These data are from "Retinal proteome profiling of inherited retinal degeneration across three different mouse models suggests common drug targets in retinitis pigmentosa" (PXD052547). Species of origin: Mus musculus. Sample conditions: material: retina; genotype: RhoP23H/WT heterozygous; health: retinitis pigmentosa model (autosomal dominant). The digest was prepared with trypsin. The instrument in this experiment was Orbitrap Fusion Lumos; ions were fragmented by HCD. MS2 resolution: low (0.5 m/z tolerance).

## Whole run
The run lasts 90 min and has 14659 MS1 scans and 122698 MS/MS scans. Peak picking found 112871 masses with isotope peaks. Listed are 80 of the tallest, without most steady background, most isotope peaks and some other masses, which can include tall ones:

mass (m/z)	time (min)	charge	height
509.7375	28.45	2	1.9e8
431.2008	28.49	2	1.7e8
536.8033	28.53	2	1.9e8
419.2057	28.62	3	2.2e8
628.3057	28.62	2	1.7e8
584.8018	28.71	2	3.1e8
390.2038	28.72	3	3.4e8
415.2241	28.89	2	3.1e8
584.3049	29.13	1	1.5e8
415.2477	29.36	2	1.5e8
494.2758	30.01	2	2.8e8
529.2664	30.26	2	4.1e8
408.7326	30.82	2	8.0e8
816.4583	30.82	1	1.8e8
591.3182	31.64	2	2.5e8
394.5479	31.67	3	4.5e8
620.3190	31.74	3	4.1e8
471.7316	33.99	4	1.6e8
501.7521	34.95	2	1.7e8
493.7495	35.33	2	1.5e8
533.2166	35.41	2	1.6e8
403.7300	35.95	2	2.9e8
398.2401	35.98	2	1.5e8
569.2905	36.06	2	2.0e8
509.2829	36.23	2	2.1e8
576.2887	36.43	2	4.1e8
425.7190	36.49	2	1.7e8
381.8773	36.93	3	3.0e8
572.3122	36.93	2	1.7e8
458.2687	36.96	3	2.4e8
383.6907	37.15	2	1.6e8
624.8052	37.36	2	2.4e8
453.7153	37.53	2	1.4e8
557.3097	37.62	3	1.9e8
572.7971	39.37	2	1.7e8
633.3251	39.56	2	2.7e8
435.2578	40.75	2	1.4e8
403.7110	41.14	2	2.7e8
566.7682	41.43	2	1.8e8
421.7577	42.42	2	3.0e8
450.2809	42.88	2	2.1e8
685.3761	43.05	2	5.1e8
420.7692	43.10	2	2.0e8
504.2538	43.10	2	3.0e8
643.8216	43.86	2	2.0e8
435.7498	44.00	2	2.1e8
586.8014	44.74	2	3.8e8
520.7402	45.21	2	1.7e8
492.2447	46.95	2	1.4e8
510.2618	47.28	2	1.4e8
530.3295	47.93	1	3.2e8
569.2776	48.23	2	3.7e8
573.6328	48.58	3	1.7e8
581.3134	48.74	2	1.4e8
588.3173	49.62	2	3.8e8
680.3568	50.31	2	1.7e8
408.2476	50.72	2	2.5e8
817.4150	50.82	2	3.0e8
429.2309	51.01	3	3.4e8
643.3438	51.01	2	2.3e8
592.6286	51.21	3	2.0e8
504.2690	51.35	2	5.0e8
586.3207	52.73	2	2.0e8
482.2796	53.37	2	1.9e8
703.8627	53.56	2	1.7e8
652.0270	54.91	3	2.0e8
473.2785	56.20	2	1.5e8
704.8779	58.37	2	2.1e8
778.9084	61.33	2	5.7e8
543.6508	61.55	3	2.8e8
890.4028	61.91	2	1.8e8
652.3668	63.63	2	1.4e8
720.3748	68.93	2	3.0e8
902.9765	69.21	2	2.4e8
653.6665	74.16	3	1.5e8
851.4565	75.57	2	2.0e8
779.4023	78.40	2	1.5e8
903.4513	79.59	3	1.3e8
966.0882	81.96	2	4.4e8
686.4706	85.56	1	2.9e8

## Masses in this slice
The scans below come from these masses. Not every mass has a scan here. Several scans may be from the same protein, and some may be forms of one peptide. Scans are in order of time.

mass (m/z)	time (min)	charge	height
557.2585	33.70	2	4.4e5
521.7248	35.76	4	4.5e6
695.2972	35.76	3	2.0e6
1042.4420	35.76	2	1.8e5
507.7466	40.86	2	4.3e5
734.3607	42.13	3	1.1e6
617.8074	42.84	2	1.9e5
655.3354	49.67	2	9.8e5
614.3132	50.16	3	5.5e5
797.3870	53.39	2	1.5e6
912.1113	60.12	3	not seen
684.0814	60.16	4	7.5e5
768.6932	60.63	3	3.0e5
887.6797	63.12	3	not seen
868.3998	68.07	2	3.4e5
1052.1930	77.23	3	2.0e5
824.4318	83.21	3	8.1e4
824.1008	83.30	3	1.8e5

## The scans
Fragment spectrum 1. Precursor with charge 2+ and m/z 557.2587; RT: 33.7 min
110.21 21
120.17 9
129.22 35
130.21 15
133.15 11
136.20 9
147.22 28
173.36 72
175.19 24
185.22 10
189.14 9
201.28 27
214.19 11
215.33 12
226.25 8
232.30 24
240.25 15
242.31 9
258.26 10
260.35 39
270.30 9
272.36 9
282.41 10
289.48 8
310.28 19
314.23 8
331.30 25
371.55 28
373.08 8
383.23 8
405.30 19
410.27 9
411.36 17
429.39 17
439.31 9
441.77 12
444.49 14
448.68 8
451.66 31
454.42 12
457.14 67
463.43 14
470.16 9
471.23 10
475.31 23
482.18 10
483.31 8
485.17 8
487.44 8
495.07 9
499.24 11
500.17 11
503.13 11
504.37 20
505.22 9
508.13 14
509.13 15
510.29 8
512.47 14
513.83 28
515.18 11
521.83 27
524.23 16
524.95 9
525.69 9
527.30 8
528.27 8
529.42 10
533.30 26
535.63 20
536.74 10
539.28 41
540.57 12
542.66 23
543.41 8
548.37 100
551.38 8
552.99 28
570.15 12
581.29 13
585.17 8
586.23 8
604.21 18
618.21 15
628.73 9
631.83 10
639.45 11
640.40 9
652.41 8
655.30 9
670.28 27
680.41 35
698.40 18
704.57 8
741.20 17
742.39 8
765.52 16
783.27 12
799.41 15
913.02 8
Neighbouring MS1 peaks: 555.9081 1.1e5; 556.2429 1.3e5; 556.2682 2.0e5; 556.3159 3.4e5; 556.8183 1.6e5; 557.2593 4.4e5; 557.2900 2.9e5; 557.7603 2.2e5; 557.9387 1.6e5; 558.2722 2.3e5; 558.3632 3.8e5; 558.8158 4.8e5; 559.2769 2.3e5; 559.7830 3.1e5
Potential peptides:
1. SLGDHEWNR | 0.90
Fragment matches:
548.37 → precursor-H2O²⁺
173.36 → a2
457.14 → y7²⁺ or y3-H2O
201.28 → b2
175.19 → y1
475.31 → y3
110.21 → imm H
604.21 → y4
741.20 → y5
240.25 → b3-H2O
639.45 → b6
258.26 → b3
373.08 → b4
742.39 → y5 iso1

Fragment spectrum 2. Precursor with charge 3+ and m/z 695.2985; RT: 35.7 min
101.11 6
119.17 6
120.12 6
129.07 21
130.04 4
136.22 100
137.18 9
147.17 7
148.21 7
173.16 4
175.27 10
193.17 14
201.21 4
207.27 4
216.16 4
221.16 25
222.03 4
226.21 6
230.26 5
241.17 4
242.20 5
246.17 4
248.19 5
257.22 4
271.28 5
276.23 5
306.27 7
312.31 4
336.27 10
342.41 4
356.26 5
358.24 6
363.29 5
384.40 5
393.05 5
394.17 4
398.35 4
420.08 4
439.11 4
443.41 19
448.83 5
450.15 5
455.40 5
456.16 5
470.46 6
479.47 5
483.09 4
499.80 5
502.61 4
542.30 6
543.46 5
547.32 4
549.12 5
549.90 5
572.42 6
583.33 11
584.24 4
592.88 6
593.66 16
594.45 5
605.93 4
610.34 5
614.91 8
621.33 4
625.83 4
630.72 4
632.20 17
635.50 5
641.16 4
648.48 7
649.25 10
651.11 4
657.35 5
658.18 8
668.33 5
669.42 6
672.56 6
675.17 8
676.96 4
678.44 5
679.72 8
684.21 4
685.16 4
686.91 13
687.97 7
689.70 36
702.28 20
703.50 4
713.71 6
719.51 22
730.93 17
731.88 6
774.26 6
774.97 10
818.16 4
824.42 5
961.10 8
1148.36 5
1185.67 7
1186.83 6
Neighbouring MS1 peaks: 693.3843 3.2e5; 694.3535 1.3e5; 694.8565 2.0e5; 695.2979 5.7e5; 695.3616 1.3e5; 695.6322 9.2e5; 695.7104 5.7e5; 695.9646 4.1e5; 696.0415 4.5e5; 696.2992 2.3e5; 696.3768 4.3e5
Potential peptides:
1. YGDGGSSFQSTTGHC(cam)VHMR | 0.99
Fragment matches:
136.22 → imm Y
689.70 → precursor-H2O³⁺
221.16 → b2
702.28 → y5
443.41 → y3
730.93 → y12²⁺
593.66 → y10²⁺ or b17³⁺
193.17 → a2
336.27 → b3
175.27 → y1
961.10 → y18²⁺
306.27 → y2
1185.67 → y10
120.12 → imm F
1186.83 → y10 iso1
549.90 → y9²⁺

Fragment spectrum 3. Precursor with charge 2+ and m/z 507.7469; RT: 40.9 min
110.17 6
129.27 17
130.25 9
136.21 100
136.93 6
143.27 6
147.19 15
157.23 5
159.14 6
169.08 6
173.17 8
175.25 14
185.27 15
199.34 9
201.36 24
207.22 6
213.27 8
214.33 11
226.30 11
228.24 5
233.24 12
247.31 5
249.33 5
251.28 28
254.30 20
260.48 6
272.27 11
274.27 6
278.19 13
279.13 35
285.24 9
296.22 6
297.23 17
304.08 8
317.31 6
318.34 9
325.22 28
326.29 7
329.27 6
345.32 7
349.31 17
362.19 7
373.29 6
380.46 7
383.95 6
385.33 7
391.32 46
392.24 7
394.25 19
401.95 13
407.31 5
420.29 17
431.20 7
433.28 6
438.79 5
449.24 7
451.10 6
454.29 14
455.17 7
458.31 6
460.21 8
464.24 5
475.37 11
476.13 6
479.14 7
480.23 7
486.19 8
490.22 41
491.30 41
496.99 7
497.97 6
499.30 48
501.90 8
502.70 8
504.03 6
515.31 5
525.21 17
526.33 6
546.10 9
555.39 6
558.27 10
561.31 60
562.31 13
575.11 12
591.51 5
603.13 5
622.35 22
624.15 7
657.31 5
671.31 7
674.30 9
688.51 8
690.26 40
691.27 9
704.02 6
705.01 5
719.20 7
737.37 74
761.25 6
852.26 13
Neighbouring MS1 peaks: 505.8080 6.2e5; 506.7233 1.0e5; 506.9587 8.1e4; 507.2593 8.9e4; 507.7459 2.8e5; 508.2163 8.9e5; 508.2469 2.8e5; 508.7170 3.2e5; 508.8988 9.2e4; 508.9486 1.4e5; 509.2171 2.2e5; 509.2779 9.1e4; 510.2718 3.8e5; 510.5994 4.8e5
Potential peptides:
1. (pyro)-QAAAEAVSER | 0.99
Fragment matches:
561.31 → y5
391.32 → y3
490.22 → y4
690.26 → y6
325.22 → b4
254.30 → b3
297.23 → a4
525.21 → b6
175.25 → y1
454.29 → b5
562.31 → y5 iso1
226.30 → a3
691.27 → y6 iso1
304.08 → y2
392.24 → y3 iso1
373.29 → y3-H2O
526.33 → b6 iso1

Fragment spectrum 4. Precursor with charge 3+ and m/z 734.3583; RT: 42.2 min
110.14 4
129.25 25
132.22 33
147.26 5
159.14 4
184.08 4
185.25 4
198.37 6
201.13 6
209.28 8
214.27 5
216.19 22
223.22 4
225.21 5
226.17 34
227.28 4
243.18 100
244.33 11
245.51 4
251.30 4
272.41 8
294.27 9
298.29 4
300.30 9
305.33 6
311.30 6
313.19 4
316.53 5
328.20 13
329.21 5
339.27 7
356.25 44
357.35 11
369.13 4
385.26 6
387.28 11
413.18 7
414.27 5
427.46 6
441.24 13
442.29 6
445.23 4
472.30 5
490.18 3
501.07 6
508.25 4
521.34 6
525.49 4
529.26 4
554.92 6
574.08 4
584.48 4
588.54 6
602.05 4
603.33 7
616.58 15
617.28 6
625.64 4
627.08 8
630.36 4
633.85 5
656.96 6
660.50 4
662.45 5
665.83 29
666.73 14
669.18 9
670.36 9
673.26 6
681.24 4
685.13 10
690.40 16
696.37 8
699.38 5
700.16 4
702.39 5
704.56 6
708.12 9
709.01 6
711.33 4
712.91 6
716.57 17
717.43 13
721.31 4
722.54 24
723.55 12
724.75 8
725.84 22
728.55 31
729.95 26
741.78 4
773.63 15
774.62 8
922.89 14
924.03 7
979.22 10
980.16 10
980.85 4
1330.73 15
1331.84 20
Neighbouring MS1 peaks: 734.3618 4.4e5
Potential peptides:
1. NQIADLSKPGSAESWSSHSAK via the M+1 peak | 0.99
Fragment matches:
243.18 → b2
356.25 → b3
226.17 → b2-NH3
665.83 → y13²⁺
729.95 → y14²⁺
129.25 → y1-H2O
773.63 → y15²⁺
616.58 → y6
1330.73 → y13
922.89 → y18²⁺
328.20 → a3 or b6²⁺
357.35 → b3 iso1
339.27 → b3-NH3
305.33 → y3
427.46 → b4
147.26 → y1
225.21 → b2-H2O
529.26 → y5
110.14 → imm H
159.14 → imm W

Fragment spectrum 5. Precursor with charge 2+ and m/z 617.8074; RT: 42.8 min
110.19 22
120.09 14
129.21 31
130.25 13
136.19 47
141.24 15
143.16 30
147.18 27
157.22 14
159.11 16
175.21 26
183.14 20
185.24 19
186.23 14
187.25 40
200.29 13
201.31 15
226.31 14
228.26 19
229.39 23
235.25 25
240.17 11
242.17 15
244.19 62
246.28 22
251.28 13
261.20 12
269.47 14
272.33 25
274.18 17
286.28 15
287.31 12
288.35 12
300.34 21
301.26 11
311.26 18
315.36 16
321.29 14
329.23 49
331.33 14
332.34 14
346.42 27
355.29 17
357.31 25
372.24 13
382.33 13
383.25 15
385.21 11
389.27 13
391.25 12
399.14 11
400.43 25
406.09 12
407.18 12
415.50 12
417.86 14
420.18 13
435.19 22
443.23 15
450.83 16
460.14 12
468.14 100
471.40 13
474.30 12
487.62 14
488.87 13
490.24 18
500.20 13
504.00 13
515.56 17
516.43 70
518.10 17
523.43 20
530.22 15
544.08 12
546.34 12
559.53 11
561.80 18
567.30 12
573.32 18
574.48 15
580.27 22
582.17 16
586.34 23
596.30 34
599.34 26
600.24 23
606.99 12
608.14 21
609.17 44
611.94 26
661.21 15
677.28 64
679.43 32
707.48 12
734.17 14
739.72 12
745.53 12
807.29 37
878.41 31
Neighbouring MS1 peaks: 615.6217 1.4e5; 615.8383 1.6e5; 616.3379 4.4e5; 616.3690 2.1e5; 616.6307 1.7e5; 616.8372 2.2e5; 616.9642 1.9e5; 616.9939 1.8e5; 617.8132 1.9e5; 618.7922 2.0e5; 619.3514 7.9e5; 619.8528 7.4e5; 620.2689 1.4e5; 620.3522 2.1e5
Potential peptides:
1. GEGIAGAVC(cam)VSSK | 0.99
Fragment matches:
244.19 → b3
329.23 → a4
609.17 → precursor-H2O²⁺
187.25 → b2
807.29 → y8
679.43 → y6
878.41 → y9
129.21 → y1-H2O
147.18 → y1
357.31 → b4
580.27 → y5
159.11 → a2
321.29 → y3
420.18 → y4

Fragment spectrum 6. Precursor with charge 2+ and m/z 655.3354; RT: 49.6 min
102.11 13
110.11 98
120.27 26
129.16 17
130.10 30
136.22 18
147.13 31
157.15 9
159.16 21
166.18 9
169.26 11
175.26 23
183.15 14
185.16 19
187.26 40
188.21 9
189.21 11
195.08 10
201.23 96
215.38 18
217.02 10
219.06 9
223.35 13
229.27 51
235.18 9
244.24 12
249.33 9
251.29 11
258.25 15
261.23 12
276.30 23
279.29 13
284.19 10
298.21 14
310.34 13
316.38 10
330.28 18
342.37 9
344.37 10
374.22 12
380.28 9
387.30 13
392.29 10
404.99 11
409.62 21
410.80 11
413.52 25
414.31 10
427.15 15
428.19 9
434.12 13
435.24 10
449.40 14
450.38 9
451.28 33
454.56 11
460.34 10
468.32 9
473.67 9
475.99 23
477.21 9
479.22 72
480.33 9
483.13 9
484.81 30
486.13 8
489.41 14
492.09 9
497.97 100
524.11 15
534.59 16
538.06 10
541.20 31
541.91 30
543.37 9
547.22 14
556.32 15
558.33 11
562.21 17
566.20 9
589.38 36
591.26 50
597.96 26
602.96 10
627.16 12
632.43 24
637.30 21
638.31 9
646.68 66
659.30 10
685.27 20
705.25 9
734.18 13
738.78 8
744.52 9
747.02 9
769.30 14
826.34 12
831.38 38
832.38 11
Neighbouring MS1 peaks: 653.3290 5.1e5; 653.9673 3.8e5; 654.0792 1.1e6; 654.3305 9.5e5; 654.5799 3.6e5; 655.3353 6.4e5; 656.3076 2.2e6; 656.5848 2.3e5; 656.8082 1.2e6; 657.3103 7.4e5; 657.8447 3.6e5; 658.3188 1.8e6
Potential peptides:
1. DLLHPSLEEEK | 0.98
Fragment matches:
110.11 → imm H
201.23 → a2
479.22 → b4
646.68 → precursor-H2O²⁺
229.27 → b2
831.38 → y7
451.28 → a4
541.20 → y9²⁺
147.13 → y1
484.81 → y8²⁺
276.30 → y2
129.16 → y1-H2O
558.33 → b5-H2O
832.38 → y7 iso1
480.33 → b4 iso1
342.37 → b3

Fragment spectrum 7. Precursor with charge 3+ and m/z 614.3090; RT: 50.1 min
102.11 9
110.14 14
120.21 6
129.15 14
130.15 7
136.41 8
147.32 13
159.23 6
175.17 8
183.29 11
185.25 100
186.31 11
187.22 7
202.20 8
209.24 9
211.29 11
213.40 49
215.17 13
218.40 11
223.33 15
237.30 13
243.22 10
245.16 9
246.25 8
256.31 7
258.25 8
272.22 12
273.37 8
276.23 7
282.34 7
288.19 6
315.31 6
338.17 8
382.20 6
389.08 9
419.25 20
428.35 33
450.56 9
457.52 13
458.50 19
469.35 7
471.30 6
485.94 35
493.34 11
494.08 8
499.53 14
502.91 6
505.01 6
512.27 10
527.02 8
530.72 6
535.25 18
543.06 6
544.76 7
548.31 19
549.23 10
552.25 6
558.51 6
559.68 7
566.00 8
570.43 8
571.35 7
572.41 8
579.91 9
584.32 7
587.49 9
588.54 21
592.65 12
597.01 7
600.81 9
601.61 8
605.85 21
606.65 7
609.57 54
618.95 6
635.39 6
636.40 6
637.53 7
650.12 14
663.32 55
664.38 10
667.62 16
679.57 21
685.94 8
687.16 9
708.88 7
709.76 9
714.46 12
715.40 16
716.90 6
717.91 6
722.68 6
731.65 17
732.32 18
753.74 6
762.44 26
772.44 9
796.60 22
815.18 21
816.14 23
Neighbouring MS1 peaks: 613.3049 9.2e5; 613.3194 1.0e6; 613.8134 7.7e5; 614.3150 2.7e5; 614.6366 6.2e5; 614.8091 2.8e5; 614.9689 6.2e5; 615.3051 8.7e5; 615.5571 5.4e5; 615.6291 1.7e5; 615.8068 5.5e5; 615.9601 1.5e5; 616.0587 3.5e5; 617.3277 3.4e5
Potential peptides: none found

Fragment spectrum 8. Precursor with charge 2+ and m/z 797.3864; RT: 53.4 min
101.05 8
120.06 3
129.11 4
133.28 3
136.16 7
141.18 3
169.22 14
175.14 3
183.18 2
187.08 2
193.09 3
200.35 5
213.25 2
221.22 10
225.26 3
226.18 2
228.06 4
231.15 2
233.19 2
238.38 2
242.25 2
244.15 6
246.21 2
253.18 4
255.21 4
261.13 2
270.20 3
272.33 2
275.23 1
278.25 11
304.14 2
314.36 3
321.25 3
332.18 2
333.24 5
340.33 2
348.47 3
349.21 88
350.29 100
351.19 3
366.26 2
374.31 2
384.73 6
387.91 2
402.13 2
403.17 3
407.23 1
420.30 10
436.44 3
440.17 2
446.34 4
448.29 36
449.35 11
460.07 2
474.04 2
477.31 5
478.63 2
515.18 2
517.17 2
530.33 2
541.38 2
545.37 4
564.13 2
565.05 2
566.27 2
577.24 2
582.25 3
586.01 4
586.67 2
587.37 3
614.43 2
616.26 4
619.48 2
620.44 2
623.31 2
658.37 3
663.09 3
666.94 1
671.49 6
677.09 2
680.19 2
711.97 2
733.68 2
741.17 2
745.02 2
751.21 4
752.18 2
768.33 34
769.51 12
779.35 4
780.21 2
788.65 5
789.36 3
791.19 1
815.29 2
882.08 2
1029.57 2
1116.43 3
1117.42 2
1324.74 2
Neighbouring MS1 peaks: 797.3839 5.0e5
Potential peptides:
1. YNAQ(deam)SFNPPQLSAR | 0.55
2. YNAQSFNPPQLSAR via the M+1 peak | 0.25
3. YNAQSFN(deam)PPQLSAR | 0.15
Fragment matches for the leading candidate:
349.21 → b3
768.33 → y7
769.51 → y7 iso1
278.25 → b2
671.49 → y6
384.73 → y7²⁺
333.24 → y3
446.34 → y4
175.14 → y1
120.06 → imm F
321.25 → a3
332.18 → b3-NH3
261.13 → b2-NH3
246.21 → y2

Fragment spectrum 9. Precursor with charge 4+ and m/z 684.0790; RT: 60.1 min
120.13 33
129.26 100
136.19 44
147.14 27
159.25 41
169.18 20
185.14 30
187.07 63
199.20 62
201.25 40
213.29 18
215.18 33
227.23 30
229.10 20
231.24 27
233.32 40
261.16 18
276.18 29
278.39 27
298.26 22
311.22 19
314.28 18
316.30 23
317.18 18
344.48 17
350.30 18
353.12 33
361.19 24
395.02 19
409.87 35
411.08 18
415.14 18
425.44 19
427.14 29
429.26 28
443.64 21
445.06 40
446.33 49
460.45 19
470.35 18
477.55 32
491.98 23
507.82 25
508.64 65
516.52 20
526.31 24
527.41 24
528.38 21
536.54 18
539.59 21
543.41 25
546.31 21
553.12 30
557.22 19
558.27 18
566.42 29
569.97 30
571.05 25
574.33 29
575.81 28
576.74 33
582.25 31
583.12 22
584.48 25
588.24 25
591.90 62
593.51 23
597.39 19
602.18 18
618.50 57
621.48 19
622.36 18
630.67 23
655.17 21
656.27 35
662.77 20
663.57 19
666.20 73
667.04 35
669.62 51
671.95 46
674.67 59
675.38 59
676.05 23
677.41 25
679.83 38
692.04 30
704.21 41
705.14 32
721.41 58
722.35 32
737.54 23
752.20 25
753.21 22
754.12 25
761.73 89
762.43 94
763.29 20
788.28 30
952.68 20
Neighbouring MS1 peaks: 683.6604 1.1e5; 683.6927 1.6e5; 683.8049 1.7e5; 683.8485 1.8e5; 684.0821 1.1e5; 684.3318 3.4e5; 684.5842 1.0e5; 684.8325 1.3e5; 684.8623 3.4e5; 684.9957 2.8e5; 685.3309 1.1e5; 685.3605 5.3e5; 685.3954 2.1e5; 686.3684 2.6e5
Potential peptides:
1. FKPAYNPYTEPSMEVFSYHQGLK | 0.99
Fragment matches:
761.73 → y13²⁺
187.07 → b3²⁺
721.41 → b6
671.95 → y17³⁺
136.19 → imm Y
445.06 → y4
679.83 → precursor-H2O⁴⁺
409.87 → b7²⁺
120.13 → imm F
722.35 → b6 iso1
582.25 → y5
276.18 → b2
147.14 → y1
361.19 → b6²⁺

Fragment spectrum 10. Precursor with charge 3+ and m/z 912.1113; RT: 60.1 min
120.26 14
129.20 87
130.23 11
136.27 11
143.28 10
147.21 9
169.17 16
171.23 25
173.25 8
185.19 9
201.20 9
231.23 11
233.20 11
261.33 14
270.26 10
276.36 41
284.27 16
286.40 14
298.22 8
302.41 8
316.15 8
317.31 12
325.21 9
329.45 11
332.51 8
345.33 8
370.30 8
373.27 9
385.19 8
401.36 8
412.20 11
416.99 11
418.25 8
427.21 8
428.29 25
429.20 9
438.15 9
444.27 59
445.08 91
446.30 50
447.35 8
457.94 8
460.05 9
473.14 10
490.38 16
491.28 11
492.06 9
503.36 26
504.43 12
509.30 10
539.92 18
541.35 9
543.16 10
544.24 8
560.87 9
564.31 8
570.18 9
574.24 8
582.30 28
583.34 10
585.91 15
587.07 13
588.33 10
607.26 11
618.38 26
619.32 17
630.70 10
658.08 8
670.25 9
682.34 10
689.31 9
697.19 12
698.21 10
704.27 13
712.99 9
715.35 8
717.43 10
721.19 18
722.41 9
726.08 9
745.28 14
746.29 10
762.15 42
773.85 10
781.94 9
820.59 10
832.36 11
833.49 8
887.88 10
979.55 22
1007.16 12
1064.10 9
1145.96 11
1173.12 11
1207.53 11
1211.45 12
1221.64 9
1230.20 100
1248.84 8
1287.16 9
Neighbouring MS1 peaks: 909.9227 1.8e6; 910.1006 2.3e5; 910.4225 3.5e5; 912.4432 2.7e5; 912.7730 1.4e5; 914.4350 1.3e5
Potential peptides:
1. FKPAYNPYTEPSMEVFSYHQGLK via the M+1 peak | 0.90
Fragment matches:
445.08 → y4
129.20 → y1-H2O
444.27 → b4
762.15 → y13²⁺
276.36 → b2
582.30 → y5
979.55 → y8
721.19 → b6
539.92 → y9²⁺
490.38 → y8²⁺
745.28 → y6
317.31 → y3
1211.45 → b10
1007.16 → y17²⁺
832.36 → y7
1207.53 → y10
607.26 → b5
583.34 → y5 iso1
147.21 → y1
1064.10 → y18²⁺
373.27 → b3 or y6²⁺
564.31 → y5-H2O
427.21 → b4-NH3 or y4-H2O

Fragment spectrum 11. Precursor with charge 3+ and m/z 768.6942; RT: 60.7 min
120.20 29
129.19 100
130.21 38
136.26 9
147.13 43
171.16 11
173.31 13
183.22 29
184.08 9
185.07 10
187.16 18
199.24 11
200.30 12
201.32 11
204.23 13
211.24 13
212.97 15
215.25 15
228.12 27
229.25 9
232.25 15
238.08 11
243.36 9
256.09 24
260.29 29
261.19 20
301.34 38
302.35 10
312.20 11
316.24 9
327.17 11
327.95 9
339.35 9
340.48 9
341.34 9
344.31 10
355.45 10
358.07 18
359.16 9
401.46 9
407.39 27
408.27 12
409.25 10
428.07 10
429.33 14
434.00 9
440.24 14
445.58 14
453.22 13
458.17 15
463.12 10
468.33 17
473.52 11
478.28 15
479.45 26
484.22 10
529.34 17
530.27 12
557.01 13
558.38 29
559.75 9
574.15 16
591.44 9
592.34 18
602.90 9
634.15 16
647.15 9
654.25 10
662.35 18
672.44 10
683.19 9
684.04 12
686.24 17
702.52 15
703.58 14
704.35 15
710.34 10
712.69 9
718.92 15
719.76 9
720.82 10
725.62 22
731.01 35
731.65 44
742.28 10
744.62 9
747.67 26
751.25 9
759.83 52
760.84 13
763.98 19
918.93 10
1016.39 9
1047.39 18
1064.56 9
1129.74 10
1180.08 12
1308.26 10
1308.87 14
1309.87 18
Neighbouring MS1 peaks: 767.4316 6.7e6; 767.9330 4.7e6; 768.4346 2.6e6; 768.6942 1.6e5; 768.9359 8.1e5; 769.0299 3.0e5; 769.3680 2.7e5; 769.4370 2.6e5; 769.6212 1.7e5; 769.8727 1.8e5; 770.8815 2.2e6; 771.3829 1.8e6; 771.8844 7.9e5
Potential peptides:
1. EGLEEQSTDAQSFPTYNFLK | 0.55
Fragment matches:
129.19 → y1-H2O
147.13 → y1
260.29 → y2
120.20 → imm F
558.38 → b5
407.39 → y3
187.16 → b2
429.33 → b4
136.26 → imm Y

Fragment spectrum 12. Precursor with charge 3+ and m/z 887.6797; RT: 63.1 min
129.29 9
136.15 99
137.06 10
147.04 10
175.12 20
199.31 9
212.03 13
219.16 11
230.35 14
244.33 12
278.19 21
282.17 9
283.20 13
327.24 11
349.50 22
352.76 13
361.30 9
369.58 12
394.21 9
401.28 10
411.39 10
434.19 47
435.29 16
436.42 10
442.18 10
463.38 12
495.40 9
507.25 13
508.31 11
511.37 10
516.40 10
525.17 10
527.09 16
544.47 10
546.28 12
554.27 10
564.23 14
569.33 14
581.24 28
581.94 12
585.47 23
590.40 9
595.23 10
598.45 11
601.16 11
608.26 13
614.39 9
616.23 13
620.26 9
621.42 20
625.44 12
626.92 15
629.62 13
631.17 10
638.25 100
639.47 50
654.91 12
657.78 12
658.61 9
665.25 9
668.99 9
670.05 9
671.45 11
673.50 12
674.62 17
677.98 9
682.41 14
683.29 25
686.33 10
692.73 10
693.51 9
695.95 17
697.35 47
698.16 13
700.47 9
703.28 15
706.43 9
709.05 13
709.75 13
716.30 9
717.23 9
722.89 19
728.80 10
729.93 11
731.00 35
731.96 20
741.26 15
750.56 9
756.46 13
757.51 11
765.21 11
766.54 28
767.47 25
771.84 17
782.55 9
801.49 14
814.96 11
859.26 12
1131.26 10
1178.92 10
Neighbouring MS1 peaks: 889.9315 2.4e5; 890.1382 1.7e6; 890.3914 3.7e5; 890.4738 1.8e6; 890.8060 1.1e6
Potential peptides:
1. GAYGGGYGGYDDYGGYNDGYGFGSDR via the M+1 peak | 0.70
2. GAYGGGYGGYDDYGGYN(deam)DGYGFGSDR | 0.10
Fragment matches for the leading candidate:
638.25 → y6
136.15 → imm Y
434.19 → y4
581.24 → y5
683.29 → b8
175.12 → y1
435.29 → y4 iso1
801.49 → y7
564.23 → y5-NH3
608.26 → b7-H2O
620.26 → y6-H2O
665.25 → b8-H2O

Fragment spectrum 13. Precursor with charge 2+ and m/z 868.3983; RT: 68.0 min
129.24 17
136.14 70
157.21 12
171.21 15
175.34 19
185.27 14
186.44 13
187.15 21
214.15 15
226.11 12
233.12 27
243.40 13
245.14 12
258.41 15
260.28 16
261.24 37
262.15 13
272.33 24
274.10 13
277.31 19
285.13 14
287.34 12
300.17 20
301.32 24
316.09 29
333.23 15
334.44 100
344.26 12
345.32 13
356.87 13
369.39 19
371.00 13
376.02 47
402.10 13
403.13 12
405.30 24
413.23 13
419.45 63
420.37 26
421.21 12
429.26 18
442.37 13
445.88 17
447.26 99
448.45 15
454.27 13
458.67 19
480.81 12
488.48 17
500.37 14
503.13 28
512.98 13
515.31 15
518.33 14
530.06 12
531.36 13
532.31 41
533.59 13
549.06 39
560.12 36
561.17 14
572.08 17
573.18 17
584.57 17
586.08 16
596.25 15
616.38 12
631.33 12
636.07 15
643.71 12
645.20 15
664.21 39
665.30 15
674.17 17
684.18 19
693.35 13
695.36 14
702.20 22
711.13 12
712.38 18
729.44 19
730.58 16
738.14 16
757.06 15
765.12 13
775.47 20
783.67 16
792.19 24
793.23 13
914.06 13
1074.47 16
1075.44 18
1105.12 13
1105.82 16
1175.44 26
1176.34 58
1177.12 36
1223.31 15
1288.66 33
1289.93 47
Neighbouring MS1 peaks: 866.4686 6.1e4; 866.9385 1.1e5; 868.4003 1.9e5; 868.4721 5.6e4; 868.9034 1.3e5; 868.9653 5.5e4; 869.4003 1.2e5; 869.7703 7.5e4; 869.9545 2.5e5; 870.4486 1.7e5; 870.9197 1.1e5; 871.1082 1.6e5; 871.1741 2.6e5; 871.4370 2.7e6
Potential peptides:
1. MEDALAALEQDEC(cam)LK | 0.99
Fragment matches:
447.26 → b4
1176.34 → y10
376.02 → b3
664.21 → y5
549.06 → y4
261.24 → b2
560.12 → b5
233.12 → a2
792.19 → y6
702.20 → b7
684.18 → b7-H2O
260.28 → y2
448.45 → b4 iso1
665.30 → y5 iso1
561.17 → b5 iso1
402.10 → y3-H2O
793.23 → y6 iso1
631.33 → b6

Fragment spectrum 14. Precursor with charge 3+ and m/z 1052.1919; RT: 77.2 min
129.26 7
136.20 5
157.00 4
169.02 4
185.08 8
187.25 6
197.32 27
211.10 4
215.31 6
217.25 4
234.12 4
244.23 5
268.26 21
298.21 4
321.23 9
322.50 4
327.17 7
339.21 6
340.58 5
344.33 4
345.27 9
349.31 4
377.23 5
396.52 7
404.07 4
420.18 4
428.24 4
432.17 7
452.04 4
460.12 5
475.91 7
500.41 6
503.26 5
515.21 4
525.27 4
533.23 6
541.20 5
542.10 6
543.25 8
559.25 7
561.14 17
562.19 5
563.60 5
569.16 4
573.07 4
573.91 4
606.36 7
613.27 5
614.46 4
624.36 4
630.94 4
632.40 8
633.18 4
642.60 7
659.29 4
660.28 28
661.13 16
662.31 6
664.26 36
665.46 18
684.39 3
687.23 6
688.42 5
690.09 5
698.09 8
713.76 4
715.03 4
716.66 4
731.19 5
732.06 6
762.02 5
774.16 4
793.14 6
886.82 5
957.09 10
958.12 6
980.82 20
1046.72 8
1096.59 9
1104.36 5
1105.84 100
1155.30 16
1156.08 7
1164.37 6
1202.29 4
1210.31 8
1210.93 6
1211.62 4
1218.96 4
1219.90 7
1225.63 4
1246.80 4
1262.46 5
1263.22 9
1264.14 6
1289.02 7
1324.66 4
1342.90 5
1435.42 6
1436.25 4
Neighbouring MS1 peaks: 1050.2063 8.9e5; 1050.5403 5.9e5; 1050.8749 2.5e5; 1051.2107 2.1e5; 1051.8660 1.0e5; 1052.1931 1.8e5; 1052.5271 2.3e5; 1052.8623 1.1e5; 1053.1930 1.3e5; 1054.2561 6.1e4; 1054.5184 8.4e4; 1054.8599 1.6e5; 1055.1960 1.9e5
Potential peptides:
1. LTAPSC(cam)SEVPLQ(deam)GYQQALEASMKPFVSSK | 0.35
2. LTAPSC(cam)SEVPLQGYQ(deam)QALEASMKPFVSSK | 0.25
3. LTAPSC(cam)SEVPLQGYQQ(deam)ALEASMKPFVSSK | 0.10
4. LTAPSC(cam)SEVPLQGYQQALEASMKPFVSSK via the M+1 peak | 0.05
Fragment matches for the leading candidate:
1105.84 → y20²⁺
664.26 → y6
980.82 → y27³⁺
665.46 → y6 iso1
1155.30 → b11 or y21²⁺
957.09 → y26³⁺
1263.22 → y23²⁺
321.23 → y3
1096.59 → y20-H2O²⁺
1210.31 → y11
420.18 → y4
234.12 → y2

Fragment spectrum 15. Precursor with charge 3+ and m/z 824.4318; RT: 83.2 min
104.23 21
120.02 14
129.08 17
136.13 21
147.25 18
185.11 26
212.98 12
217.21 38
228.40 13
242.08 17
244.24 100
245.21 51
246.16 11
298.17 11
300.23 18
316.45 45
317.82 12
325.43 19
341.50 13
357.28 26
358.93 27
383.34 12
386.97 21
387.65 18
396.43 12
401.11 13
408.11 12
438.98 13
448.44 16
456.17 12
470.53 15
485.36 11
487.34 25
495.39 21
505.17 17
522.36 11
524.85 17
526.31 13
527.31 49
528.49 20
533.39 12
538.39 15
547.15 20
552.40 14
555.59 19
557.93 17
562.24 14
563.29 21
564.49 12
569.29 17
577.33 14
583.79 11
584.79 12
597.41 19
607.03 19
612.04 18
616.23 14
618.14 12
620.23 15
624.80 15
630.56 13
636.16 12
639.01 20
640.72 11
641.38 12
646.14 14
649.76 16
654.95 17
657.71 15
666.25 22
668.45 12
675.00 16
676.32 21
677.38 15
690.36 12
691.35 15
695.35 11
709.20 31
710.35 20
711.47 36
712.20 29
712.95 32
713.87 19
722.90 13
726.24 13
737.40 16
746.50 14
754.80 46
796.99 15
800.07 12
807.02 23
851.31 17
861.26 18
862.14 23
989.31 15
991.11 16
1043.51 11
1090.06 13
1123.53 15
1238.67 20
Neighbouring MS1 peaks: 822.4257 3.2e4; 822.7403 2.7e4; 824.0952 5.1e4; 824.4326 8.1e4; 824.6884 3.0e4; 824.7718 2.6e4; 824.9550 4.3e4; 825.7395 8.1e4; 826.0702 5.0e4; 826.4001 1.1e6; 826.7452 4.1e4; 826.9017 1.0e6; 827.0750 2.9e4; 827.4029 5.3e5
Potential peptides:
1. MLAAPINPSDIN(deam)MIQGNYGLLPK | 0.45
2. MLAAPIN(deam)PSDINMIQGNYGLLPK | 0.15
3. MLAAPINPSDINMIQGNYGLLPK via the M+1 peak | 0.15
4. MLAAPINPSDINMIQ(deam)GNYGLLPK | 0.05
Fragment matches for the leading candidate:
244.24 → y2
527.31 → y5
217.21 → a2
711.47 → b7
357.28 → y3
136.13 → imm Y
1238.67 → b12
528.49 → y5 iso1
597.41 → b6
147.25 → y1
675.00 → y12²⁺
470.53 → y4
298.17 → b3-H2O

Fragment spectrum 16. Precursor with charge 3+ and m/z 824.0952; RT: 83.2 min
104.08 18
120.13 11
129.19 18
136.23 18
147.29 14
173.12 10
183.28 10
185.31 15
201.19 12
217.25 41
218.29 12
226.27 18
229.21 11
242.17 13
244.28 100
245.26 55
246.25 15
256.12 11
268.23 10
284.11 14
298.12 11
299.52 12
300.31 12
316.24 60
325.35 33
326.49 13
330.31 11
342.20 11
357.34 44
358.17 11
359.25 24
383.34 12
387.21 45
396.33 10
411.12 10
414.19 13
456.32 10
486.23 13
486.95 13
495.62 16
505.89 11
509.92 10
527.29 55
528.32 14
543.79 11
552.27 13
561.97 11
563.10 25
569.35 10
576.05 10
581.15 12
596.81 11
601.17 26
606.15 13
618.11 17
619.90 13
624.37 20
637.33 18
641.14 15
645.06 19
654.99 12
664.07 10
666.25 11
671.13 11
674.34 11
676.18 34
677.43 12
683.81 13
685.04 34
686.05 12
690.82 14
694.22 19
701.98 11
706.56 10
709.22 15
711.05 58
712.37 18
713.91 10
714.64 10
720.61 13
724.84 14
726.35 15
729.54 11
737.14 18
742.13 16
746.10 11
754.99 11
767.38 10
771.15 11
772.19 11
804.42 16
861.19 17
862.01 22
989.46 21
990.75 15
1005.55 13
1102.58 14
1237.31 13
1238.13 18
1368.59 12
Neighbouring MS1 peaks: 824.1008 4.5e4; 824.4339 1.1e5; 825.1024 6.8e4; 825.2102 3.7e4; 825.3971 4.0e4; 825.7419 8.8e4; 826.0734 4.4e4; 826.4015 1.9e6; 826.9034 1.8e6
Potential peptides:
1. MLAAPINPSDINMIQGNYGLLPK | 0.90
Fragment matches:
244.28 → y2
316.24 → b3
527.29 → y5
387.21 → b4
357.34 → y3
217.25 → a2
685.04 → b13²⁺
676.18 → b13-H2O²⁺
989.46 → y9
129.19 → y1-H2O
104.08 → imm M
136.23 → imm Y
804.42 → y7
147.29 → y1
528.32 → y5 iso1
1102.58 → y10
1368.59 → b13
674.34 → y12²⁺
358.17 → y3 iso1
298.12 → b3-H2O

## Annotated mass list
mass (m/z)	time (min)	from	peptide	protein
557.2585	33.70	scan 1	SLGDHEWNR	Ppfia2
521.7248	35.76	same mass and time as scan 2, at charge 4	YGDGGSSFQSTTGHC(cam)VHMR	Hnrnph2
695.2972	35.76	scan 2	YGDGGSSFQSTTGHC(cam)VHMR	Hnrnph2
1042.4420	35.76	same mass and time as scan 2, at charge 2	YGDGGSSFQSTTGHC(cam)VHMR	Hnrnph2
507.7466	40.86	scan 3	(pyro)-QAAAEAVSER	Slmap
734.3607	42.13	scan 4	NQIADLSKPGSAESWSSHSAK via the M+1 peak	Lgsn
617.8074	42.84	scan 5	GEGIAGAVC(cam)VSSK	Gba2
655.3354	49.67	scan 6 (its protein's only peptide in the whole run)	DLLHPSLEEEK	Rps27l (rests on one peptide)
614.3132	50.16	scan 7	unknown	-
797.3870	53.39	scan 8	YNAQ(deam)SFNPPQLSAR (modification uncertain)	Lgsn
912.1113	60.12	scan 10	FKPAYNPYTEPSMEVFSYHQGLK via the M+1 peak	Farsa
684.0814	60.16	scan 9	FKPAYNPYTEPSMEVFSYHQGLK	Farsa
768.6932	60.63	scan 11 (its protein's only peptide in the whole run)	EGLEEQSTDAQSFPTYNFLK (uncertain)	Plcd4, if the peptide is right (rests on one peptide)
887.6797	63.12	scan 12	GAYGGGYGGYDDYGGYNDGYGFGSDR via the M+1 peak (uncertain)	Hnrnph2, if the peptide is right
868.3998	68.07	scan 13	MEDALAALEQDEC(cam)LK	Lgsn
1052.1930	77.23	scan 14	LTAPSC(cam)SEVPLQ(deam)GYQQALEASMKPFVSSK (only a guess)	Mecr, if the peptide is right
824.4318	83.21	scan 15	MLAAPINPSDIN(deam)MIQGNYGLLPK (modification uncertain)	Mecr
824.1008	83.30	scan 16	MLAAPINPSDINMIQGNYGLLPK	Mecr

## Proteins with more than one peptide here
- Scans 4, 8 and 13: 3 peptides of Lengsin (Lgsn, Q8CIX8). These scans cover residues 59-79, 113-126 and 513-527 of its 563 residues.